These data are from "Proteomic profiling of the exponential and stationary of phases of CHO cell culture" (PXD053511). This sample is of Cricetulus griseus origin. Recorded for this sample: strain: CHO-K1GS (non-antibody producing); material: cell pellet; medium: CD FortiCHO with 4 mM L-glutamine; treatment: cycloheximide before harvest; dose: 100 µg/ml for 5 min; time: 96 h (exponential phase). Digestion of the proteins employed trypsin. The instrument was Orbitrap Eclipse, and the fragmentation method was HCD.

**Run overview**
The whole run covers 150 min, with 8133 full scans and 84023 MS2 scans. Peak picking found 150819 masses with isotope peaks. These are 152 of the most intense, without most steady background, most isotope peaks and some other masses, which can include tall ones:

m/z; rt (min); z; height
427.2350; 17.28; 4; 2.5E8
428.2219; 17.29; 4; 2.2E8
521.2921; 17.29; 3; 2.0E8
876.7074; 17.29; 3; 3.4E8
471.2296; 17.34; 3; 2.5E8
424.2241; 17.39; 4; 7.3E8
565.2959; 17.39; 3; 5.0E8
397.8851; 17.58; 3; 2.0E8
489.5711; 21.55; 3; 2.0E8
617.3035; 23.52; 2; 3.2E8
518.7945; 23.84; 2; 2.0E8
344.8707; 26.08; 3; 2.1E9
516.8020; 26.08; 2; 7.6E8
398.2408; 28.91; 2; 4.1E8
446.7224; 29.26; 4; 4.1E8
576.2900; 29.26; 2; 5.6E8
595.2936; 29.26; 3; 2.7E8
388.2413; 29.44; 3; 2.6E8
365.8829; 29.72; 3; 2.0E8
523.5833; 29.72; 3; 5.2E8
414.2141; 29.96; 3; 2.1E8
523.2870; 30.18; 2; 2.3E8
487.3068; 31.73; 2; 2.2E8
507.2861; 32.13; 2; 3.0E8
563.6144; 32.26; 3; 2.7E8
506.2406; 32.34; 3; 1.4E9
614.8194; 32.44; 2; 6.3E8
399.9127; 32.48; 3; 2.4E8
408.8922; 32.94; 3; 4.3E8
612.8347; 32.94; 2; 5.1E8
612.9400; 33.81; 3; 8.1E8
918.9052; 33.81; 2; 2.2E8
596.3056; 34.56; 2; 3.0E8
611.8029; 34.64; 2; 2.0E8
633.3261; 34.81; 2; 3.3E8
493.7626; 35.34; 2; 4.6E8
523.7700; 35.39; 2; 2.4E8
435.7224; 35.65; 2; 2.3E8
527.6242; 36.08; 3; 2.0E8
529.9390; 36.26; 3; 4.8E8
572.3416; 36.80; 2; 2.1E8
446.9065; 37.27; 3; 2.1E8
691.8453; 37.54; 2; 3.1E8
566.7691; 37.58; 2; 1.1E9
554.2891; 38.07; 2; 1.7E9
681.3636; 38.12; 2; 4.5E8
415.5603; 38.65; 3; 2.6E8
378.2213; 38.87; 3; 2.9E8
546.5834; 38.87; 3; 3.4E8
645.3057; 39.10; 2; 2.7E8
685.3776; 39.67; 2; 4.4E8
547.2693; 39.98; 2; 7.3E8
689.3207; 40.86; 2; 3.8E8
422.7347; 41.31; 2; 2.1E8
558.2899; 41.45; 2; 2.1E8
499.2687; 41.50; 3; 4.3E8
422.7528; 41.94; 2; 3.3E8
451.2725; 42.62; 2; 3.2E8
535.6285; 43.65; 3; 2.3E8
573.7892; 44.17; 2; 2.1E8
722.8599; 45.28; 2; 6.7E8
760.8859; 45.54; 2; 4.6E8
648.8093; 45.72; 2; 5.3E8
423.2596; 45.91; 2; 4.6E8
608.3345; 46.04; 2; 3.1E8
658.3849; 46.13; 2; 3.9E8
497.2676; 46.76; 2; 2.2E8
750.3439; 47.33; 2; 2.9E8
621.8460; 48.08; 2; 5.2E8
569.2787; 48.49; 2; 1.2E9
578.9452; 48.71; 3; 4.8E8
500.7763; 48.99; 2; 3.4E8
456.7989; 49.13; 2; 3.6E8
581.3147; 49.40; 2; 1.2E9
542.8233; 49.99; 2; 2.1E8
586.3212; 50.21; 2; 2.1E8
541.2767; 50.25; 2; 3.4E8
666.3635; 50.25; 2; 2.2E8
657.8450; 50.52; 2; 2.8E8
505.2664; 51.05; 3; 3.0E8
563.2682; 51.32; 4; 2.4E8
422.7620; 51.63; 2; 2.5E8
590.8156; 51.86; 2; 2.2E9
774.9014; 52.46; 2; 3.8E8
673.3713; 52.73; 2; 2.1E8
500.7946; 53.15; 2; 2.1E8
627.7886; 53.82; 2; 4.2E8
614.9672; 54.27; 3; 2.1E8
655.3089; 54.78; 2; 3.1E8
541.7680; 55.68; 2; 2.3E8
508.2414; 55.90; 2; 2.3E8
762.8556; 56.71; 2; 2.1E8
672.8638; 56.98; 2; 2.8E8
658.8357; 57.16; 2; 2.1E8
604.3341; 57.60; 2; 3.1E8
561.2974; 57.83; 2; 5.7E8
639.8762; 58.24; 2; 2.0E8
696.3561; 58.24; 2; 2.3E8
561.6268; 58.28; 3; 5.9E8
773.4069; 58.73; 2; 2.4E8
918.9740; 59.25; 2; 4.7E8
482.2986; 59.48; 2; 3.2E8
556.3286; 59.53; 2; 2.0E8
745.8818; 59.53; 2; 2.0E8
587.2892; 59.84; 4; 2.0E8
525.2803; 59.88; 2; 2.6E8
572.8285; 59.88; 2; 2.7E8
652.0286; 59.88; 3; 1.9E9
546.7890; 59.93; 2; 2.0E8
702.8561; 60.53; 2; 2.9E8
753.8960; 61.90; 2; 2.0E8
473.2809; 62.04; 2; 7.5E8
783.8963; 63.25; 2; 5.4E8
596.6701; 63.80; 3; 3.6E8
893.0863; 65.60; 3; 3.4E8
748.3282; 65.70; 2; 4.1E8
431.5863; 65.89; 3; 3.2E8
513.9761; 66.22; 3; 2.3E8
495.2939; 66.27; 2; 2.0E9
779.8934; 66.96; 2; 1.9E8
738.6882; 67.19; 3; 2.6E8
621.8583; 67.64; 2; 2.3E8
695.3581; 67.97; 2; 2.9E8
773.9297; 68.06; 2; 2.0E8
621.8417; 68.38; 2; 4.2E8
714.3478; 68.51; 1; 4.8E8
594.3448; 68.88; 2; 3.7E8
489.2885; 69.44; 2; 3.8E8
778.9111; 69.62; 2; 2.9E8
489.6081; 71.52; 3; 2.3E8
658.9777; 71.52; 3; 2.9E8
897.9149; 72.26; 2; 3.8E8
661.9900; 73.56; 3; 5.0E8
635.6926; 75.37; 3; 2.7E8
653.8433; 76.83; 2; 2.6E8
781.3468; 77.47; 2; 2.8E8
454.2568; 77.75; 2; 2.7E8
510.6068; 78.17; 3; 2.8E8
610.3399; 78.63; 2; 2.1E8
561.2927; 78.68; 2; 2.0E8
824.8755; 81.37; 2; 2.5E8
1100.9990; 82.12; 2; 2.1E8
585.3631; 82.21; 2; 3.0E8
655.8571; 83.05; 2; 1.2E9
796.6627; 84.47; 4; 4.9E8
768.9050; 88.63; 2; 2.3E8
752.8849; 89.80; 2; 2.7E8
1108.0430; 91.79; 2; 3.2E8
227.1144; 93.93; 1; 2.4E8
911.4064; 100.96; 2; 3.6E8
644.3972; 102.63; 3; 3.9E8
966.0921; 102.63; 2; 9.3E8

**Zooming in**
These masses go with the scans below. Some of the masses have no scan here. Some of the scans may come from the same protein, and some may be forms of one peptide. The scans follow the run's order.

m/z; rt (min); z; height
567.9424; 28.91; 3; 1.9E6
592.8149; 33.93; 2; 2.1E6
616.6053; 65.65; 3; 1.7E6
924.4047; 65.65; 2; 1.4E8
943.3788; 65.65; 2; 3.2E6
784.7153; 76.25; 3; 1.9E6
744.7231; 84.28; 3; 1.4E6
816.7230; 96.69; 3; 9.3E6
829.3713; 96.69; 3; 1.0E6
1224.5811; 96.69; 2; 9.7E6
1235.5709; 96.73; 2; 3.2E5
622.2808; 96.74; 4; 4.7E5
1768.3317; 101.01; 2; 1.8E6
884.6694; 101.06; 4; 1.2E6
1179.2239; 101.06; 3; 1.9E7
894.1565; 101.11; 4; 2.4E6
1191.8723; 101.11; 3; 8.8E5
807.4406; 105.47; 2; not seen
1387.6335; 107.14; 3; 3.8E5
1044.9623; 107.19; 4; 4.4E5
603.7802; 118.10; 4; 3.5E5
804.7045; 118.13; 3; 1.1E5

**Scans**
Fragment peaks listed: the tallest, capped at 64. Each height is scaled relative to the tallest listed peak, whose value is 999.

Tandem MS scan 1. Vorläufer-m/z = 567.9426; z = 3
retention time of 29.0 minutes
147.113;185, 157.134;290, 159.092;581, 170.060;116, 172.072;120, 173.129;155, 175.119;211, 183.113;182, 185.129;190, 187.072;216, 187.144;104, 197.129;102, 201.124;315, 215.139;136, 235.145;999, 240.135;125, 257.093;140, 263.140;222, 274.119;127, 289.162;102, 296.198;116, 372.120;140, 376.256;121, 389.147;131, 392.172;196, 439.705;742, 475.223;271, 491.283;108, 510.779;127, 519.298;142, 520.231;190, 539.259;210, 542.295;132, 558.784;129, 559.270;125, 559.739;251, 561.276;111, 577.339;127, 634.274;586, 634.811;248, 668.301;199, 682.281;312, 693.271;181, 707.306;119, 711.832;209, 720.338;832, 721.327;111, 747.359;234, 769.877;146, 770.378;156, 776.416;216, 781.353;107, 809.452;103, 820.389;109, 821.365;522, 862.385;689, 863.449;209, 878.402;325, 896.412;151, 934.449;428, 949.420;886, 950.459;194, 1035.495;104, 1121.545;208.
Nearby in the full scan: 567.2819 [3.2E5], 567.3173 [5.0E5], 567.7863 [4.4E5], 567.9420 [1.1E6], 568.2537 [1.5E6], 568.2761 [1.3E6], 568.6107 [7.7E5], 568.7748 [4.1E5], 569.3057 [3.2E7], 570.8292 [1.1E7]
Peak labels: 147.113 y1, 235.145 a2, 263.140 b2, 376.256 y3, 491.283 y4, 561.276 y11^2, 634.811 y12^2, 711.832 y14-NH3^2, 720.338 y14^2, 769.877 y15^2, 770.378 y15^2+i, 776.416 y7, 821.365 b8-H2O, 863.449 y8, 1121.545 y11
ID: YVGNFGNSSGEVDTKK
Estimated confidence: high
From: Polycystin-2-like protein 1 (I79_016397, G3HZA1)
Another precursor seems to contribute: GEAPVDYDGGR [z=2] - 175.119 y1, 187.072 b2, 289.162 y3, 682.281 y6, 781.353 y7, 878.402 y8

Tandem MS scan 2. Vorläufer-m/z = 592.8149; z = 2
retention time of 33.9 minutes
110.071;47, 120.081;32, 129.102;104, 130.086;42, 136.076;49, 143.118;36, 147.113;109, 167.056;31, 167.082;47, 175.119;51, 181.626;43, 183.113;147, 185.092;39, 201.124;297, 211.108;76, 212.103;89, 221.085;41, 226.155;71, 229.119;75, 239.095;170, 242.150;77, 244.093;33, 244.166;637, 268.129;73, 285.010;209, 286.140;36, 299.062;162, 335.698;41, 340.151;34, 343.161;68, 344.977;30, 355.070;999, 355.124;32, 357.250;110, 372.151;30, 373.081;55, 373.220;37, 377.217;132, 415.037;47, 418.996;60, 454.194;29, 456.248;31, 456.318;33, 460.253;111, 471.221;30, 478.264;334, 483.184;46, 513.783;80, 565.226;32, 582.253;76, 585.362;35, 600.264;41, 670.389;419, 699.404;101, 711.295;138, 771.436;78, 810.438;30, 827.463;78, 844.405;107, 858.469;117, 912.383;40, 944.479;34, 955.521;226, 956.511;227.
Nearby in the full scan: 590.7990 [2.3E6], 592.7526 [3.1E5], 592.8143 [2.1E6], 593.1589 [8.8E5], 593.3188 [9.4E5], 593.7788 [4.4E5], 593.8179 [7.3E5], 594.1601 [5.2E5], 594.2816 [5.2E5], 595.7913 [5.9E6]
Peak labels: 129.102 y1-H2O, 130.086 y1-NH3, 147.113 y1, 201.124 a2, 211.108 b2-H2O, 226.155 y2-H2O, 229.119 b2, 244.166 y2, 340.151 b3-H2O, 343.161 NEV internal, 357.250 y3, 372.151 EQN internal, 456.248 NEVI internal, 456.318 y4, 471.221 VEQN internal, 582.253 b5-H2O, 585.362 y5, 600.264 b5, 699.404 y6, 711.295 b6-H2O, 810.438 y7-NH3, 827.463 y7, 956.511 y8
ID: EVEQNEVIPK
Estimated confidence: high
From: Syndecan (Sdc4, G3HLT3)
Another precursor seems to contribute: ASAPSTPLSPTR [z=2] - 175.119 y1, 373.220 y3, 460.253 y4, 670.389 y6, 771.436 y7, 858.469 y8, 955.521 y9

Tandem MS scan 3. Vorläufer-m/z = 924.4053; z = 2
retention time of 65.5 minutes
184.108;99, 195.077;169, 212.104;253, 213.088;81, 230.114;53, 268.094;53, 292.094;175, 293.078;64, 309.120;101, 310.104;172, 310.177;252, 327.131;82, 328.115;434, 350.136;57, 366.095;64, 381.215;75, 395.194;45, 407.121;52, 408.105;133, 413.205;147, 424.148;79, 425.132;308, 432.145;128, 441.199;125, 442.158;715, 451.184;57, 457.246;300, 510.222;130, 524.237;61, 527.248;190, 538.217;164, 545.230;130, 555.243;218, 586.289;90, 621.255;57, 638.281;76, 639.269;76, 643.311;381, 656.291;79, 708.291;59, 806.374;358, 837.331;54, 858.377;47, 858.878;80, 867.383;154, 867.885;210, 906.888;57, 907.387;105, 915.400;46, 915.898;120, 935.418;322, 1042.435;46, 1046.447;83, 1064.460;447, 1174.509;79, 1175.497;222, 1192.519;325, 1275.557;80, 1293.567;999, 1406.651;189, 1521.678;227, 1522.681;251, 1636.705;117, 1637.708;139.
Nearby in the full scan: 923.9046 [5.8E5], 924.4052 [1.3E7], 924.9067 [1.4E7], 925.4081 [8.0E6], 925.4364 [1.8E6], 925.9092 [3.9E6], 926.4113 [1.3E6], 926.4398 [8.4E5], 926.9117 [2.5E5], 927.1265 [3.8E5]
Peak labels: 184.108 a2, 195.077 b2-NH3, 212.104 b2, 213.088 PD internal, 230.114 TQ internal, 309.120 b3-H2O, 310.104 b3-NH3, 310.177 y2, 327.131 b3, 328.115 PDD internal, 350.136 EYG internal, 424.148 b4-H2O, 425.132 b4-NH3, 441.199 PDDI internal, 442.158 b4, 457.246 y3, 527.248 a5, 538.217 b5-NH3, 555.243 b5, 586.289 y4, 638.281 b6-H2O, 639.269 b6-NH3, 643.311 y5, 656.291 b6, 806.374 y6, 858.377 y14-H2O^2, 858.878 y14-NH3^2, 867.383 y14^2, 867.885 y14^2+i, 915.400 precursor-H2O^2, 915.898 precursor-NH3^2, 935.418 y7, 1042.435 b9, 1046.447 y8-H2O, 1064.460 y8, 1174.509 y9-H2O, 1175.497 y9-NH3, 1192.519 y9, 1275.557 y10-H2O, 1293.567 y10, 1406.651 y11, 1521.678 y12, 1522.681 y12+i, 1636.705 y13, 1637.708 y13+i
ID: NPDDITQEEYGEFYK
Estimated confidence: high
From: Heat shock protein 90 alpha (cytosolic), class B member 1 (LOC100754792, A0A8C2MUK8)

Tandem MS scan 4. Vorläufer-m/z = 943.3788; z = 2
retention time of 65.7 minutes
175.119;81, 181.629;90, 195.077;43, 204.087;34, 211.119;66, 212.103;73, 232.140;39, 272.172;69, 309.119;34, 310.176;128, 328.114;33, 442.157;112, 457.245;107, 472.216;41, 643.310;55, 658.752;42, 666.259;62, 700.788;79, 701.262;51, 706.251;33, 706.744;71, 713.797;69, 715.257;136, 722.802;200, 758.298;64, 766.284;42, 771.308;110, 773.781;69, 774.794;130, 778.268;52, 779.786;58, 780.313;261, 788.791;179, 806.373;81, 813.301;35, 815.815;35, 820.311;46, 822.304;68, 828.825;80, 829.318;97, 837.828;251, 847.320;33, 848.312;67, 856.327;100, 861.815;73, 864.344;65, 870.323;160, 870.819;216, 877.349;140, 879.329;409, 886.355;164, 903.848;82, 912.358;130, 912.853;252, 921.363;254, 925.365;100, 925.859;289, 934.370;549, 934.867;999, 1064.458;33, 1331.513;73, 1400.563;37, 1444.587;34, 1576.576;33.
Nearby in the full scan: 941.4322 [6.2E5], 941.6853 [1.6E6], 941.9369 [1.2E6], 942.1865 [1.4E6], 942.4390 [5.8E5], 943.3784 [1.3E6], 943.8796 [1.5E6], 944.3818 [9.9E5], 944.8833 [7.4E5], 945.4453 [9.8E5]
Peak labels: nothing assigned
ID: no peptide assigned

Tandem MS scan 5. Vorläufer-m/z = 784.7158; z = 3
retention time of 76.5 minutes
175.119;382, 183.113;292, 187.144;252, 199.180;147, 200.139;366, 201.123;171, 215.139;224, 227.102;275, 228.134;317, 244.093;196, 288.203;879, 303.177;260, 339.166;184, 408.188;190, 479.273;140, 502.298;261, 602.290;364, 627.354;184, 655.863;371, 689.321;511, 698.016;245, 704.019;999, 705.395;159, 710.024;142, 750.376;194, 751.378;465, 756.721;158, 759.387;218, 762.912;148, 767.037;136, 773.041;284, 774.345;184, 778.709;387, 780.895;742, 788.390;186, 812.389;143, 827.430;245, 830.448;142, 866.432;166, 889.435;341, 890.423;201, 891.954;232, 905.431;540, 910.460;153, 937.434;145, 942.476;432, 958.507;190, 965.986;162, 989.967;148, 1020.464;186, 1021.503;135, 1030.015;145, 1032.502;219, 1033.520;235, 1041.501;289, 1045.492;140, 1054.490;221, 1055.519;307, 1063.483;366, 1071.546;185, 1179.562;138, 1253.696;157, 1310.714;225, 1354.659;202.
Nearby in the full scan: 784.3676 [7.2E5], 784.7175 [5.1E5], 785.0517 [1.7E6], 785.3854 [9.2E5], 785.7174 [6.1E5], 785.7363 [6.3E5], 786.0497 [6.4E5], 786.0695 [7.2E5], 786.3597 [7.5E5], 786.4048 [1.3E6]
Peak labels: 479.273 b4, 759.387 y7, 778.709 precursor-H2O^3, 937.434 y16^2, 1032.502 y9, 1179.562 y10
ID: RPPQPPGPC[Carbamidomethyl]WFC[Carbamidomethyl]LASPEVEK
Estimated confidence: low
From: Polycystin-2-like protein 1 (I79_016397, G3HZA1), if the peptide is right
Another precursor seems to contribute: ENPETEEDVGPVVQHIYELR [z=3] - 175.119 y1, 244.093 b2, 288.203 y2, 830.448 y6, 958.507 y7, 1253.696 y10, 1310.714 y11

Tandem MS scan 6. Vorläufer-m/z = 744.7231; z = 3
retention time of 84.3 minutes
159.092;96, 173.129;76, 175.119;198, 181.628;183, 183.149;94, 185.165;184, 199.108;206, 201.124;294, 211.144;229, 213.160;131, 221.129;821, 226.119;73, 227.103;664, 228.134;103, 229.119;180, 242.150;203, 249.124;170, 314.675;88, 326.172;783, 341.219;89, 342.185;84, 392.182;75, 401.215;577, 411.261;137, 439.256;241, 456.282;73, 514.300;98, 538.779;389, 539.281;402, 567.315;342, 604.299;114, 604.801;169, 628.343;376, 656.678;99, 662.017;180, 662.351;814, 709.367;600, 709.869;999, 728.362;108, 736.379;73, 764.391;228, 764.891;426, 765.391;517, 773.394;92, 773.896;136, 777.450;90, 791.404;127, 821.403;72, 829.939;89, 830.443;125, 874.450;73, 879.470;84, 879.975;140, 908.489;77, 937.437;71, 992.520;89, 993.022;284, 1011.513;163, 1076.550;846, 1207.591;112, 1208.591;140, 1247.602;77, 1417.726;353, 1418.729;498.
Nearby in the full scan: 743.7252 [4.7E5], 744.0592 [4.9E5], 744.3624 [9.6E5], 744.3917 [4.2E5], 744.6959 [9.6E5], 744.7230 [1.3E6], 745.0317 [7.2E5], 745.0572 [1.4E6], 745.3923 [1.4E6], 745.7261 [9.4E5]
Peak labels: 175.119 y1, 221.129 a2, 249.124 b2, 326.172 PEV internal, 341.219 VIQ internal, 342.185 PLM internal, 401.215 y3, 439.256 PEVI internal, 514.300 y4, 538.779 y9^2, 539.281 y9^2+i, 567.315 PEVIQ internal, 604.299 y10^2, 604.801 y10^2+i, 662.017 y17^3, 709.367 y12^2, 709.869 y12^2+i, 764.391 y13-H2O^2, 764.891 y13-NH3^2, 765.391 y13-NH3^2+i, 773.394 y13^2, 773.896 y13^2+i, 829.939 y14^2, 830.443 y14^2+i, 879.470 y15^2, 879.975 y15^2+i, 992.520 y17^2, 1076.550 y9, 1207.591 y10, 1208.591 y10+i, 1417.726 y12, 1418.729 y12+i
ID: TFPEVIQPLMPVDNHIPER
Estimated confidence: high
From: Syndecan (Sdc4, G3HLT3)

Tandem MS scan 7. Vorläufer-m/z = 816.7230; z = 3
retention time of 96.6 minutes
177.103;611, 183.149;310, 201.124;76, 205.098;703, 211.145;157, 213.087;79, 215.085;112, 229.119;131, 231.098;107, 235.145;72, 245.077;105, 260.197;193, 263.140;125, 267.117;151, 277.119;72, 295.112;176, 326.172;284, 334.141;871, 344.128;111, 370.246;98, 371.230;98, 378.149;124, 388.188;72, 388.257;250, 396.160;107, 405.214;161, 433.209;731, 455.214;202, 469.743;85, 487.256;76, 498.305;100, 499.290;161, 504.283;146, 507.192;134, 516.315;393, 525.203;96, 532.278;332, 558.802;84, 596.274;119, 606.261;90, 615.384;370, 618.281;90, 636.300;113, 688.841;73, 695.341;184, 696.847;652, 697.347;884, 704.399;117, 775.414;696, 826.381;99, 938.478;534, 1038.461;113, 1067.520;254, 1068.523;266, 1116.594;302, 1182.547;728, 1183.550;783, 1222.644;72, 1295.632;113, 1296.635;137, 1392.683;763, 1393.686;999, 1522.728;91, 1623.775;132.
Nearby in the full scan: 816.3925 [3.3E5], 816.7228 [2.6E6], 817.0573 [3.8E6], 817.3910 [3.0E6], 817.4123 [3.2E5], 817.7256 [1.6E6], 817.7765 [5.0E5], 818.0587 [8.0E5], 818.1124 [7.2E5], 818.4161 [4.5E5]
Peak labels: 177.103 a2, 183.149 PI-CO internal, 201.124 EV-CO internal, 205.098 b2, 211.145 PI internal, 213.087 TE-H2O internal, 229.119 EV internal, 231.098 TE internal, 235.145 VY-CO internal, 245.077 DE internal, 260.197 y2, 263.140 VY internal, 267.117 YM-CO internal, 277.119 FE internal, 295.112 YM internal, 326.172 PID internal, 334.141 b3, 370.246 y3-H2O, 371.230 y3-NH3, 378.149 YMT-H2O internal, 388.257 y3, 396.160 YMT internal, 405.214 a4, 433.209 b4, 455.214 EPID internal, 469.743 y7^2, 498.305 y4-H2O, 499.290 y4-NH3, 504.283 a5, 516.315 y4, 525.203 YMTE internal, 532.278 b5, 615.384 y5, 618.281 PIDEY internal, 695.341 b6, 696.847 y11^2, 697.347 y11^2+i, 775.414 y6, 826.381 b7, 938.478 y7, 1038.461 b9-H2O, 1067.520 y8, 1068.523 y8+i, 1182.547 y9, 1183.550 y9+i, 1295.632 y10, 1296.635 y10+i, 1392.683 y11, 1393.686 y11+i
ID: GFEVVYMTEPIDEYC[Carbamidomethyl]VQQLK
Estimated confidence: high
From: Heat shock protein 90 alpha (cytosolic), class B member 1 (LOC100754792, A0A8C2MUK8)

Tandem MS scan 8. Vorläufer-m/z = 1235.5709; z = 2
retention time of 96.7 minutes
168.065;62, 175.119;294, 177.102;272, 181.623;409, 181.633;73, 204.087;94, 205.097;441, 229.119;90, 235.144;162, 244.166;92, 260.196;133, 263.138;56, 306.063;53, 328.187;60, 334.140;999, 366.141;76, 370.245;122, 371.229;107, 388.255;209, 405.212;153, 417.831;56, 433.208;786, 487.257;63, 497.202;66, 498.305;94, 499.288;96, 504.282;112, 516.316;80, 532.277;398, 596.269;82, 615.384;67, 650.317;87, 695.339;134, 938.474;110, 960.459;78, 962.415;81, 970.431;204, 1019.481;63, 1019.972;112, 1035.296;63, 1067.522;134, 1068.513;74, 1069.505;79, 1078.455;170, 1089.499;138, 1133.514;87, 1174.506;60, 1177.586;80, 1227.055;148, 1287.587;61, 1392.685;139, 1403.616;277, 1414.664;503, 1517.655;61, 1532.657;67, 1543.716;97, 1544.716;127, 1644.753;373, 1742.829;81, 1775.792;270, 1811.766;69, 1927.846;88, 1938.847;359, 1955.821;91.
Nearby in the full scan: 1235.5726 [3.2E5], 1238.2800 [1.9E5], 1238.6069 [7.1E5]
Relative to scan 7, the neutral mass is about 21.98 Da heavier. Recurring here: scan 7's b6, y2, y3, y4, y5, y7, y8 and y11.
Peak labels: 177.102 a2, 205.097 b2, 229.119 EV internal, 235.144 VY-CO internal, 260.196 y2, 263.138 VY internal, 328.187 EVV internal, 334.140 b3, 370.245 y3-H2O, 371.229 y3-NH3, 388.255 y3, 405.212 a4, 433.208 b4, 498.305 y4-H2O, 499.288 y4-NH3, 504.282 a5, 516.316 y4, 532.277 b5, 615.384 y5, 695.339 b6, 938.474 y7, 1067.522 y8, 1078.455 b9, 1133.514 y18^2, 1227.055 precursor-NH3^2, 1392.685 y11, 1403.616 b12, 1532.657 b13, 1543.716 y12, 1544.716 y12+i, 1644.753 y13, 1775.792 y14, 1938.847 y15
ID: GFEVVYMTEPIDEYC[Carbamidomethyl]VQQLK, carrying a sodium ion in place of a proton (+21.982 Da) at an undetermined site
Estimated confidence: fairly high
From: Heat shock protein 90 alpha (cytosolic), class B member 1 (LOC100754792, A0A8C2MUK8)

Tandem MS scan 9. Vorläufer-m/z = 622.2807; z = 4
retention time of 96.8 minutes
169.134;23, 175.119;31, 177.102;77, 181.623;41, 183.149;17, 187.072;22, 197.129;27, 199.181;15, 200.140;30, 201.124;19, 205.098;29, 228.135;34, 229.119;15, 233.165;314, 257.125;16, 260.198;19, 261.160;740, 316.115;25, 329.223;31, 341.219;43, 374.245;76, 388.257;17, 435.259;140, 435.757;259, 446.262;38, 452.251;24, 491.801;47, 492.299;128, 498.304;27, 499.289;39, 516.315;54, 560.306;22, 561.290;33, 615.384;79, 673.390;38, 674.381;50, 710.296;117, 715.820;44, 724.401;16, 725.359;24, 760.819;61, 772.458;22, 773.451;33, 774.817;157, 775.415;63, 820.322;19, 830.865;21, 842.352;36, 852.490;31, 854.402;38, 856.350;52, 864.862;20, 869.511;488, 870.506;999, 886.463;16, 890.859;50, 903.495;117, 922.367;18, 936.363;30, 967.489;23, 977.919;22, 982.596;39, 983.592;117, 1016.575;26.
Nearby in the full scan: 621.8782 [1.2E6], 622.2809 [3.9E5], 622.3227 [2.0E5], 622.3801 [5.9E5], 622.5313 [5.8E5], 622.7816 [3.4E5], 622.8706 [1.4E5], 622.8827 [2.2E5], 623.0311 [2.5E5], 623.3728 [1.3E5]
Peak labels: 177.102 a2, 205.098 b2, 260.198 y2, 388.257 y3, 498.304 y4-H2O, 499.289 y4-NH3, 516.315 y4, 615.384 y5, 715.820 y11^2, 775.415 y6, 830.865 y13^2, 977.919 y15^2
ID: GFEVVYMTEPIDEYC[Carbamidomethyl]VQQLK plus a calcium ion in place of two protons (+37.947 Da), site not determined
Estimated confidence: low
From: Heat shock protein 90 alpha (cytosolic), class B member 1 (LOC100754792, A0A8C2MUK8), if the peptide is right

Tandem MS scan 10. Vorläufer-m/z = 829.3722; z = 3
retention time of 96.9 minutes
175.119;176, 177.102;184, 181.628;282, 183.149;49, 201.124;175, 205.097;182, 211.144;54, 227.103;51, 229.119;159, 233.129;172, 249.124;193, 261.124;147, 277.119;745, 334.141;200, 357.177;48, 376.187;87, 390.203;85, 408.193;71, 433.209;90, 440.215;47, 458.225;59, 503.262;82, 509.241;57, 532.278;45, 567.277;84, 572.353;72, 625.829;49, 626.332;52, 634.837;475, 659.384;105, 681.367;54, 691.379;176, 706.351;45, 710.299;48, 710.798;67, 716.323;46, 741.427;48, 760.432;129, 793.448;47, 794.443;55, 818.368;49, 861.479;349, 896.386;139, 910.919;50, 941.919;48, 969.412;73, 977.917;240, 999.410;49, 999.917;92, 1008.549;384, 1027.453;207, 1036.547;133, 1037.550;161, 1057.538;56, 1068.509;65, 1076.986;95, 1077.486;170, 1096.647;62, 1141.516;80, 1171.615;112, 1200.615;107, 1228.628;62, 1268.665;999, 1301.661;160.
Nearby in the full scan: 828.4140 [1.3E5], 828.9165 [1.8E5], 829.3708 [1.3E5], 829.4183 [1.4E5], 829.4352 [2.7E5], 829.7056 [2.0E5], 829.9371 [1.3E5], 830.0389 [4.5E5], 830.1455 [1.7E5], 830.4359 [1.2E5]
Peak labels: nothing assigned
ID: no reliable match

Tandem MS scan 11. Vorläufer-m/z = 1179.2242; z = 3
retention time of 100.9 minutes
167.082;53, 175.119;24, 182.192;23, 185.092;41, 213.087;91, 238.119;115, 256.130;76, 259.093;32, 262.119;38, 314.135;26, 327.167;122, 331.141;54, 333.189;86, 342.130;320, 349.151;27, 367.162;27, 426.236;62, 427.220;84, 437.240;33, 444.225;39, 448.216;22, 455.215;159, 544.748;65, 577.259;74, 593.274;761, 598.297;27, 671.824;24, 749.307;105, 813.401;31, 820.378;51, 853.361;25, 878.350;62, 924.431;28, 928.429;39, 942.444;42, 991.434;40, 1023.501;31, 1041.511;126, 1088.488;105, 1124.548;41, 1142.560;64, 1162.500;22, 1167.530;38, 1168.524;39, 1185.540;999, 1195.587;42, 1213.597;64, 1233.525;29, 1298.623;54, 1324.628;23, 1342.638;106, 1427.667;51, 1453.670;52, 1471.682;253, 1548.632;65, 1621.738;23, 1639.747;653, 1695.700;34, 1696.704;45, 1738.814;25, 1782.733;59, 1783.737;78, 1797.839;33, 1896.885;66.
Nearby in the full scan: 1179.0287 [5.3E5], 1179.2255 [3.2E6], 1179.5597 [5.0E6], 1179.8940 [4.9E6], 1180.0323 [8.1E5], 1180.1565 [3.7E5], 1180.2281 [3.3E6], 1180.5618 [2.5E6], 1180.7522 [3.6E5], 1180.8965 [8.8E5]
Peak labels: 167.082 PS-H2O internal, 175.119 y1, 185.092 PS internal, 213.087 PD internal, 238.119 PSA-H2O internal, 256.130 PSA internal, 259.093 EE internal, 314.135 EPS internal, 327.167 PSAA internal, 333.189 y3, 342.130 PDE internal, 426.236 PSAAV internal, 437.240 EIPP internal, 448.216 y4, 455.215 PDEI internal, 544.748 y10^2, 577.259 y5, 593.274 y11^2, 749.307 y7, 813.401 b8, 820.378 y15^2, 878.350 y8, 924.431 b9-H2O, 942.444 b9, 991.434 y9, 1023.501 b10-H2O, 1041.511 b10, 1088.488 y10, 1124.548 b11-H2O, 1142.560 b11, 1167.530 y11-H2O, 1168.524 y11-NH3, 1185.540 y11, 1195.587 b12-H2O, 1213.597 b12, 1298.623 y12, 1324.628 b13-H2O, 1342.638 b13, 1427.667 y13, 1453.670 b14-H2O, 1471.682 b14, 1621.738 y15-H2O, 1639.747 y15, 1738.814 y16, 1797.839 b18
ID: LGLGIDEDEVTAEEPSAAVPDEIPPLEGDEDASR
Estimated confidence: high
From: Heat shock protein 90 alpha (cytosolic), class B member 1 (LOC100754792, A0A8C2MUK8)

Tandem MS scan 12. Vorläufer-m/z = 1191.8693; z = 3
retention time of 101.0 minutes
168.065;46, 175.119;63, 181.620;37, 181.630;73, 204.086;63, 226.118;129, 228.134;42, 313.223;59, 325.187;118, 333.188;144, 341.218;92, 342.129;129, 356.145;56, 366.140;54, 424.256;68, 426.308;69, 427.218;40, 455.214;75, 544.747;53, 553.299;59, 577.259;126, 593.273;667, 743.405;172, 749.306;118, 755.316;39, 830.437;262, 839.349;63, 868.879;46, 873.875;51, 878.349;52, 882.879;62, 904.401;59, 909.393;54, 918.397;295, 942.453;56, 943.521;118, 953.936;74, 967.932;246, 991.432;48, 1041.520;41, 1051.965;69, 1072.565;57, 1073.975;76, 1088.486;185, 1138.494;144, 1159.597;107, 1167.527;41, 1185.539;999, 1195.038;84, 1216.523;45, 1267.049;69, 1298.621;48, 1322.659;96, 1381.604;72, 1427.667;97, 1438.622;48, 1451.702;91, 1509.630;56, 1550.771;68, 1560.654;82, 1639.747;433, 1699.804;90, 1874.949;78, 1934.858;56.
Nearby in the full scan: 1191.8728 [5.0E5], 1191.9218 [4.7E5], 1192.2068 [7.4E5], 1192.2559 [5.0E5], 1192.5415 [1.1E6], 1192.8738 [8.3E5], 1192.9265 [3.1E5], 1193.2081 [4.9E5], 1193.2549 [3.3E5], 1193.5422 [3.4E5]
Against scan 11, the neutral mass is about 37.94 Da heavier. The peaks in common include scan 11's y9, y10, y10^2, y11, y11^2, y12, y13 and y15. Shifted by that mass: that scan's b14 to 1509.630.
Peak labels: 175.119 y1, 228.134 GLG internal, 313.223 a4, 333.188 y3, 341.218 b4, 342.129 PDE internal, 455.214 PDEI internal, 544.747 y10^2, 577.259 y5, 593.273 y11^2, 749.306 y7, 878.349 y8, 991.432 y9, 1041.520 b10, 1088.486 y10, 1167.527 y11-H2O, 1185.539 y11, 1216.523 y23^2, 1267.049 y24^2, 1298.621 y12, 1427.667 y13, 1438.622 y27^2, 1509.630 b14, 1560.654 y29^2, 1639.747 y15, 1934.858 b19
ID: LGLGIDEDEVTAEEPSAAVPDEIPPLEGDEDASR, carrying a calcium ion in place of two protons (+37.947 Da) at an undetermined site
Estimated confidence: fairly high
From: Heat shock protein 90 alpha (cytosolic), class B member 1 (LOC100754792, A0A8C2MUK8)

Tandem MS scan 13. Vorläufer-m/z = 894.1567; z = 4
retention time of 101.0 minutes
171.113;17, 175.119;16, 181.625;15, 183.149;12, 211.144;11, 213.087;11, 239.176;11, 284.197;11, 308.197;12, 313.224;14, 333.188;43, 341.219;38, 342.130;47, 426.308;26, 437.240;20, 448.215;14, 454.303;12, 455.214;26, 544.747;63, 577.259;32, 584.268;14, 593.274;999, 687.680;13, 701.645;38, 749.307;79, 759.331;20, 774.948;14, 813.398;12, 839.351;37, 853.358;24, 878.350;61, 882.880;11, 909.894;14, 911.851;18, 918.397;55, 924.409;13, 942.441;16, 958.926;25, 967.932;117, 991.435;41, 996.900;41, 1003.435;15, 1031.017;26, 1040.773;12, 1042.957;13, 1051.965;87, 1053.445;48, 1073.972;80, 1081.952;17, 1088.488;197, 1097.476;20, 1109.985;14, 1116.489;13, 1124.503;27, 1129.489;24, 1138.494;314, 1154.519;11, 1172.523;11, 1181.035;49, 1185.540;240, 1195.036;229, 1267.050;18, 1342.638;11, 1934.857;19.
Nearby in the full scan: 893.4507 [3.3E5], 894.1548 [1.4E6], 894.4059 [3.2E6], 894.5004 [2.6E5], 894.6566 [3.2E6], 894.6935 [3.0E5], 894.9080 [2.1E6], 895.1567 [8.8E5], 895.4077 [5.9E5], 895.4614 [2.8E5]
The same neutral mass and time as scan 12, whose y7, y8, y9, y10, y10^2, y11, y11^2 and y24^2 are here too. So this is probably the same peptide, although on its own this scan gives no match.
Peak labels: nothing assigned
ID: not identified

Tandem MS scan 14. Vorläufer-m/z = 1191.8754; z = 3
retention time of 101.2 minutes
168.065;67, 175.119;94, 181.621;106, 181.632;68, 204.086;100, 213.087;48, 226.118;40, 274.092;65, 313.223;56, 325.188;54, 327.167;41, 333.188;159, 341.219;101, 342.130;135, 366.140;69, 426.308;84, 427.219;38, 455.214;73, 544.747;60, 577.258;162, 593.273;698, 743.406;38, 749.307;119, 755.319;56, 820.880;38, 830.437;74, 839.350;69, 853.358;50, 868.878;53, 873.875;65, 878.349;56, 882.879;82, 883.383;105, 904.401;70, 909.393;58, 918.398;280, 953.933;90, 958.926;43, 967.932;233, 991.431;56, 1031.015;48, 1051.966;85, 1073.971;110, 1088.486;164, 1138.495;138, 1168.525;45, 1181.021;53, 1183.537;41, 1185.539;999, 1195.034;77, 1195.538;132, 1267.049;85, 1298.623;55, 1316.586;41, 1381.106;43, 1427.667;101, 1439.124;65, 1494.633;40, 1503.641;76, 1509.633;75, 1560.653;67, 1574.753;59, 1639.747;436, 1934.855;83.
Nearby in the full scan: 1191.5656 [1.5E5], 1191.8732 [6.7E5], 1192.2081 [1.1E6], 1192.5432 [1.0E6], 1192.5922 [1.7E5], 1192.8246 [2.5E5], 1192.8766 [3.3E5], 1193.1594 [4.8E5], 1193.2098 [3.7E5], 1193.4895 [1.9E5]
Relative to scan 11, this peptide measures about 37.95 Da heavier. Shared peaks include scan 11's y9, y10, y10^2, y11, y11^2, y12, y13 and y15. Moved by the same mass: scan 11's b14 to 1509.633.
Peak labels: 175.119 y1, 213.087 PD internal, 313.223 a4, 327.167 PSAA internal, 333.188 y3, 341.219 b4, 342.130 PDE internal, 455.214 PDEI internal, 544.747 y10^2, 577.258 y5, 593.273 y11^2, 749.307 y7, 878.349 y8, 991.431 y9, 1088.486 y10, 1181.021 y22^2, 1185.539 y11, 1267.049 y24^2, 1298.623 y12, 1316.586 y25^2, 1381.106 y26^2, 1427.667 y13, 1494.633 y28-NH3^2, 1509.633 b14, 1560.653 y29^2, 1639.747 y15, 1934.855 b19
ID: LGLGIDEDEVTAEEPSAAVPDEIPPLEGDEDASR with a potassium ion in place of a proton (+37.956 Da); the site is not settled
Estimated confidence: fairly high
From: Heat shock protein 90 alpha (cytosolic), class B member 1 (LOC100754792, A0A8C2MUK8)

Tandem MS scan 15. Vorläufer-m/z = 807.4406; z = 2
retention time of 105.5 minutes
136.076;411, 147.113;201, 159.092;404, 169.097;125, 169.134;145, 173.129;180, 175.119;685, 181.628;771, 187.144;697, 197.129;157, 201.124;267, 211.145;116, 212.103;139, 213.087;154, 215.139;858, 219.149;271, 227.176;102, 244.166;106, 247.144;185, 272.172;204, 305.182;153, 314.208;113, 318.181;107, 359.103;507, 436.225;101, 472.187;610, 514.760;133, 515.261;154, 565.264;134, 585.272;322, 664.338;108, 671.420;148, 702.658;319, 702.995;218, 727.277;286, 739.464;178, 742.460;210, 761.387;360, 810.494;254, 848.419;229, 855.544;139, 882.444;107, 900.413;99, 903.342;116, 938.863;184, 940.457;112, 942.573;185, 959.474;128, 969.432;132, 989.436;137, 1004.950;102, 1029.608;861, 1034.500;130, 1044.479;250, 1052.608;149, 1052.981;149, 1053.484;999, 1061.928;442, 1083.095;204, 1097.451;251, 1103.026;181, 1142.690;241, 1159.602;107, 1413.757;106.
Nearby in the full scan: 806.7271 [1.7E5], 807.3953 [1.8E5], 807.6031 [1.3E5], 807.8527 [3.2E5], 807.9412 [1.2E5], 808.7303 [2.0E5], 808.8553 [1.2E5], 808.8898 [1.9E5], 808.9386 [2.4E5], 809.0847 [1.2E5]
Peak labels: 175.119 y1, 272.172 y2, 314.208 LIS internal, 359.103 b4, 472.187 b5, 585.272 b6, 671.420 y6, 742.460 y7, 855.544 y8, 942.573 y9, 1029.608 y10, 1142.690 y11
ID: C[Pyro-carbamidomethyl]GSALISSLAASLKPR
Estimated confidence: medium
From: Polycystin-2-like protein 1 (I79_016397, G3HZA1), if the peptide is right

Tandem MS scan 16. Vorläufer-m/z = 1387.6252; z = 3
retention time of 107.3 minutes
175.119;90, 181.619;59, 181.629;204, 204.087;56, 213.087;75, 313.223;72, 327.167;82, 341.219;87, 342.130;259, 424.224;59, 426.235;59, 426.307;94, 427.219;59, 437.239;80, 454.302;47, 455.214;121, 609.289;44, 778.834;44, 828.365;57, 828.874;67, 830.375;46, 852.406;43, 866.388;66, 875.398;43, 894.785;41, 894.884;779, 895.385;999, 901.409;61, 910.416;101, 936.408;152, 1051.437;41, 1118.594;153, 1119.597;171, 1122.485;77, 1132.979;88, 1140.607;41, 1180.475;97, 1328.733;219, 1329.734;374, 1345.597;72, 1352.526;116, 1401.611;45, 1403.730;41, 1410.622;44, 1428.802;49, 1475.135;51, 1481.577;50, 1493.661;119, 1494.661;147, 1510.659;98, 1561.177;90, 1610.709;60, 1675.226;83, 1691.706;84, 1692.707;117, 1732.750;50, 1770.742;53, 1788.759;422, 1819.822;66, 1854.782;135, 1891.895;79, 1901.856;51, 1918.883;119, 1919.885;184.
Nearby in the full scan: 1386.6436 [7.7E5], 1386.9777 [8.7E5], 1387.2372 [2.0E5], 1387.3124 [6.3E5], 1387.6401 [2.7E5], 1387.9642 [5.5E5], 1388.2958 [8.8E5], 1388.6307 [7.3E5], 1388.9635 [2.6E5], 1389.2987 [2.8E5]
Peak labels: 313.223 a4, 327.167 PSAA internal, 341.219 b4, 342.130 PDE internal, 426.235 PSAAV internal, 426.307 a5, 437.239 EIPP internal, 454.302 b5, 455.214 PDEI internal, 609.289 PPLEGD internal, 894.884 y16^2, 895.385 y16^2+i, 936.408 y8, 1051.437 y9, 1180.475 y10, 1352.526 y12, 1481.577 y13, 1493.661 b14, 1494.661 b14+i, 1691.706 y15, 1692.707 y15+i, 1770.742 y16-H2O, 1788.759 y16, 1819.822 b18, 1901.856 y17, 1918.883 b19, 1919.885 b19+i
ID: LGLGIDEDEVTAEEPSAAVPDEIPPLEGDEDASRMEEVD, carrying a sodium ion in place of a proton (+21.982 Da) at an undetermined site
Estimated confidence: low
From: Heat shock protein 90 alpha (cytosolic), class B member 1 (LOC100754792, A0A8C2MUK8), if the peptide is right

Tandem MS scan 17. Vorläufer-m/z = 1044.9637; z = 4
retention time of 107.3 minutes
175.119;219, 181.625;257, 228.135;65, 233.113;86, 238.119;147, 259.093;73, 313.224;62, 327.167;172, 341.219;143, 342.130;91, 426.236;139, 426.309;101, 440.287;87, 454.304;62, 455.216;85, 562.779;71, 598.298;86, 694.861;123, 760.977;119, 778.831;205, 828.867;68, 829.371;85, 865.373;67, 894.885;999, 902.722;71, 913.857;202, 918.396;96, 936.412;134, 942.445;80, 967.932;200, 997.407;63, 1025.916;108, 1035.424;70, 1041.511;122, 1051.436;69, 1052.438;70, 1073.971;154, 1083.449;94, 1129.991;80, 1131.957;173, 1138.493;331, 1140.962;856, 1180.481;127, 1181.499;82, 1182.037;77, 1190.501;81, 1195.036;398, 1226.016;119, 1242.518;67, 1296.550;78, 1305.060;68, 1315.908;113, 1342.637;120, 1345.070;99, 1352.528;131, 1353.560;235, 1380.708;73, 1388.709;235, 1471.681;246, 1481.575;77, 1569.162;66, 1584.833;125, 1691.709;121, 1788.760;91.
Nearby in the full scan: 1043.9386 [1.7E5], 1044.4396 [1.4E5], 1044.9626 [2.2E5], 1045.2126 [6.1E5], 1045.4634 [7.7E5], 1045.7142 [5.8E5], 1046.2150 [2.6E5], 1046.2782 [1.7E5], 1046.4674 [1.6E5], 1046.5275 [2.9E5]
Relative to scan 14, the neutral mass is about 603.22 Da heavier. Recurring here: scan 14's b4. Moved by the same mass: scan 14's y3 to 936.412 (y8 here), y5 to 1180.481 (y10 here), y7 to 1352.528 (y12 here), y8 to 1481.575 (y13 here), y10 to 1691.709 (y15 here).
Peak labels: 228.135 GLG internal, 233.113 y2, 259.093 EE internal, 313.224 a4, 327.167 PSAA internal, 341.219 b4, 426.236 PSAAV internal, 426.309 a5, 454.304 b5, 865.373 y7, 894.885 y16^2, 918.396 y8-H2O, 936.412 y8, 942.445 b9, 1025.916 y18-H2O^2, 1041.511 b10, 1051.436 y9, 1052.438 y9+i, 1131.957 y20-H2O^2, 1140.962 y20^2, 1180.481 y10, 1181.499 y21-H2O^2, 1190.501 y21^2, 1226.016 y22^2, 1296.550 y24-NH3^2, 1305.060 y24^2, 1342.637 b13, 1345.070 y25-NH3^2, 1352.528 y12, 1471.681 b14, 1481.575 y13, 1691.709 y15, 1788.760 y16
ID: LGLGIDEDEVTAEEPSAAVPDEIPPLEGDEDASRMEEVD, carrying a potassium ion in place of a proton (+37.956 Da) at an undetermined site
Estimated confidence: fairly high
From: Heat shock protein 90 alpha (cytosolic), class B member 1 (LOC100754792, A0A8C2MUK8)

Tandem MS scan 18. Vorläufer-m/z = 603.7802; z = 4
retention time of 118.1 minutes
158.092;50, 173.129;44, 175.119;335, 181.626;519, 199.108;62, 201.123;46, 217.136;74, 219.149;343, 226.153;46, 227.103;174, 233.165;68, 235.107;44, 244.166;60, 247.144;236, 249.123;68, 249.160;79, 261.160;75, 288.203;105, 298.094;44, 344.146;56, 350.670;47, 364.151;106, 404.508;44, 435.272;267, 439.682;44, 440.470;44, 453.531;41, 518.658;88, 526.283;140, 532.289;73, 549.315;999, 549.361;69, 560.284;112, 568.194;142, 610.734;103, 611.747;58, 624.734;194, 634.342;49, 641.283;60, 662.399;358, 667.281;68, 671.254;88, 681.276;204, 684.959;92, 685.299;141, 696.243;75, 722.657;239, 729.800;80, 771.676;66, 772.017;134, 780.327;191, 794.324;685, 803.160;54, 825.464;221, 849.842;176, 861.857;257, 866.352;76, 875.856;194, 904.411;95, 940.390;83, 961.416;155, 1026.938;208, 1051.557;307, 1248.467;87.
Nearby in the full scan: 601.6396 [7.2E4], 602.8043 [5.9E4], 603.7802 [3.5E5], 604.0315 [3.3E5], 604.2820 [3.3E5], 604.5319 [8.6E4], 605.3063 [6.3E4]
Peak labels: 158.092 y1-NH3, 175.119 y1, 199.108 PE-CO internal, 219.149 a2, 227.103 PE internal, 233.165 FI-CO internal, 247.144 b2, 261.160 FI internal, 288.203 y2, 435.272 y3, 526.283 y8^2, 532.289 y4-NH3, 549.315 y4, 662.399 y5, 825.464 y6, 961.416 y15^2, 1026.938 y16^2, 1051.557 y8, 1248.467 b10
ID: VFIMDSC[Carbamidomethyl]DELIPEYLNFIR with a calcium ion in place of two protons (+37.947 Da); the site is not settled
Estimated confidence: fairly high
From: Heat shock protein 90 alpha (cytosolic), class B member 1 (LOC100754792, A0A8C2MUK8)

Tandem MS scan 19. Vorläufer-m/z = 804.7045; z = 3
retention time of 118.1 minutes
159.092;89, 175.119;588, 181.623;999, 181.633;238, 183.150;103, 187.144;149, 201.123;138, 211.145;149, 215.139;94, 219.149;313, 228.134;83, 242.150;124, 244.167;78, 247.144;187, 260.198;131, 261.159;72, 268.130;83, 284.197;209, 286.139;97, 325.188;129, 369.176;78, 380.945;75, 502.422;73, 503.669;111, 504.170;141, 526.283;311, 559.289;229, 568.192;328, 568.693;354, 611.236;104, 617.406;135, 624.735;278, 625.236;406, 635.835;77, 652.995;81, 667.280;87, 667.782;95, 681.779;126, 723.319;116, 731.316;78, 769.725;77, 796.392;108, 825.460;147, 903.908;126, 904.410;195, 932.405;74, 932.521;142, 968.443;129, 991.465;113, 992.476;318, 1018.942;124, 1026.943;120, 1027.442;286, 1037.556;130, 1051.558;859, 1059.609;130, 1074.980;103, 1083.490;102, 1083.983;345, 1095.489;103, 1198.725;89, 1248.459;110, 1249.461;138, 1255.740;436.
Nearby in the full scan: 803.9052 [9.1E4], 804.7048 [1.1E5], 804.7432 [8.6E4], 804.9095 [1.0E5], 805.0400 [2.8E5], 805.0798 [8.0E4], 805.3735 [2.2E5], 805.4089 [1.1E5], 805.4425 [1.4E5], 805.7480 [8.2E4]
Peak labels: 175.119 y1, 219.149 a2, 247.144 b2, 526.283 y8^2, 825.460 y6, 903.908 y14^2, 904.410 y14^2+i, 1026.943 y16^2, 1027.442 y16^2+i, 1051.558 y8, 1083.490 y17^2, 1248.459 b10, 1249.461 b10+i
ID: VFIMDSC[Carbamidomethyl]DELIPEYLNFIR plus a calcium ion in place of two protons (+37.947 Da), site not determined
Estimated confidence: low
From: Heat shock protein 90 alpha (cytosolic), class B member 1 (LOC100754792, A0A8C2MUK8), if the peptide is right

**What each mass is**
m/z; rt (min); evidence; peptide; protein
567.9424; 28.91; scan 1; YVGNFGNSSGEVDTKK; Polycystin-2-like protein 1 (G3HZA1)
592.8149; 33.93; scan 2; EVEQNEVIPK; Sdc4
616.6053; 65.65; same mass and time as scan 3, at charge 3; NPDDITQEEYGEFYK; Heat shock protein 90 alpha (cytosolic), class B member 1 (A0A8C2MUK8)
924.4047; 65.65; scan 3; NPDDITQEEYGEFYK; Heat shock protein 90 alpha (cytosolic), class B member 1 (A0A8C2MUK8)
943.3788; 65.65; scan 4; unlabelled; -
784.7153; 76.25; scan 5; RPPQPPGPC[Carbamidomethyl]WFC[Carbamidomethyl]LASPEVEK (uncertain); Polycystin-2-like protein 1 (G3HZA1), if the peptide is right
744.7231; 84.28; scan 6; TFPEVIQPLMPVDNHIPER; Sdc4
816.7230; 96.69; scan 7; GFEVVYMTEPIDEYC[Carbamidomethyl]VQQLK; Heat shock protein 90 alpha (cytosolic), class B member 1 (A0A8C2MUK8)
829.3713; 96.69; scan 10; unlabelled; -
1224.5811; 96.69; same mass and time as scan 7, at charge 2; GFEVVYMTEPIDEYC[Carbamidomethyl]VQQLK; Heat shock protein 90 alpha (cytosolic), class B member 1 (A0A8C2MUK8)
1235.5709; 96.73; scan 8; GFEVVYMTEPIDEYC[Carbamidomethyl]VQQLK with a sodium ion in place of a proton (+21.982 Da) (unlocalised); Heat shock protein 90 alpha (cytosolic), class B member 1 (A0A8C2MUK8)
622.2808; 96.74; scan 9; GFEVVYMTEPIDEYC[Carbamidomethyl]VQQLK with a calcium ion in place of two protons (+37.947 Da); the site is not settled (only a guess); Heat shock protein 90 alpha (cytosolic), class B member 1 (A0A8C2MUK8), if the peptide is right
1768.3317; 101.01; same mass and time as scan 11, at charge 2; LGLGIDEDEVTAEEPSAAVPDEIPPLEGDEDASR; Heat shock protein 90 alpha (cytosolic), class B member 1 (A0A8C2MUK8)
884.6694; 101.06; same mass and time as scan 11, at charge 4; LGLGIDEDEVTAEEPSAAVPDEIPPLEGDEDASR; Heat shock protein 90 alpha (cytosolic), class B member 1 (A0A8C2MUK8)
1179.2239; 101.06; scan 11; LGLGIDEDEVTAEEPSAAVPDEIPPLEGDEDASR; Heat shock protein 90 alpha (cytosolic), class B member 1 (A0A8C2MUK8)
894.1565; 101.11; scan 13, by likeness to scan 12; LGLGIDEDEVTAEEPSAAVPDEIPPLEGDEDASR plus a calcium ion in place of two protons (+37.947 Da), site not determined; Heat shock protein 90 alpha (cytosolic), class B member 1 (A0A8C2MUK8)
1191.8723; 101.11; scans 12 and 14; LGLGIDEDEVTAEEPSAAVPDEIPPLEGDEDASR plus a potassium ion in place of a proton (+37.956 Da), site not determined; Heat shock protein 90 alpha (cytosolic), class B member 1 (A0A8C2MUK8)
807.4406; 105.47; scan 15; C[Pyro-carbamidomethyl]GSALISSLAASLKPR (uncertain); Polycystin-2-like protein 1 (G3HZA1), if the peptide is right
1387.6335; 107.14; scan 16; LGLGIDEDEVTAEEPSAAVPDEIPPLEGDEDASRMEEVD and a sodium ion in place of a proton (+21.982 Da), position not fixed by the fragments (only a guess); Heat shock protein 90 alpha (cytosolic), class B member 1 (A0A8C2MUK8), if the peptide is right
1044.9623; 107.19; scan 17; LGLGIDEDEVTAEEPSAAVPDEIPPLEGDEDASRMEEVD with a potassium ion in place of a proton (+37.956 Da); the site is not settled; Heat shock protein 90 alpha (cytosolic), class B member 1 (A0A8C2MUK8)
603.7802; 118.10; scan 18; VFIMDSC[Carbamidomethyl]DELIPEYLNFIR with a calcium ion in place of two protons (+37.947 Da) (unlocalised); Heat shock protein 90 alpha (cytosolic), class B member 1 (A0A8C2MUK8)
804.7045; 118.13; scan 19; VFIMDSC[Carbamidomethyl]DELIPEYLNFIR + a calcium ion in place of two protons (+37.947 Da) (site open) (only a guess); Heat shock protein 90 alpha (cytosolic), class B member 1 (A0A8C2MUK8), if the peptide is right

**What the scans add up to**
- Scans 2 and 6: 2 peptides of Syndecan (Sdc4, G3HLT3). These scans cover residues 78-96 and 109-118 of its 202 residues.
- Scans 3, 7, 8, 11, 12, 14, 17 and 18: 5 peptides of Heat shock protein 90 alpha (cytosolic), class B member 1 (LOC100754792, A0A8C2MUK8). These scans cover residues 292-306, 360-378, 507-526 and 686-724 of its 724 residues. Scans 9, 16 and 19 may belong here too.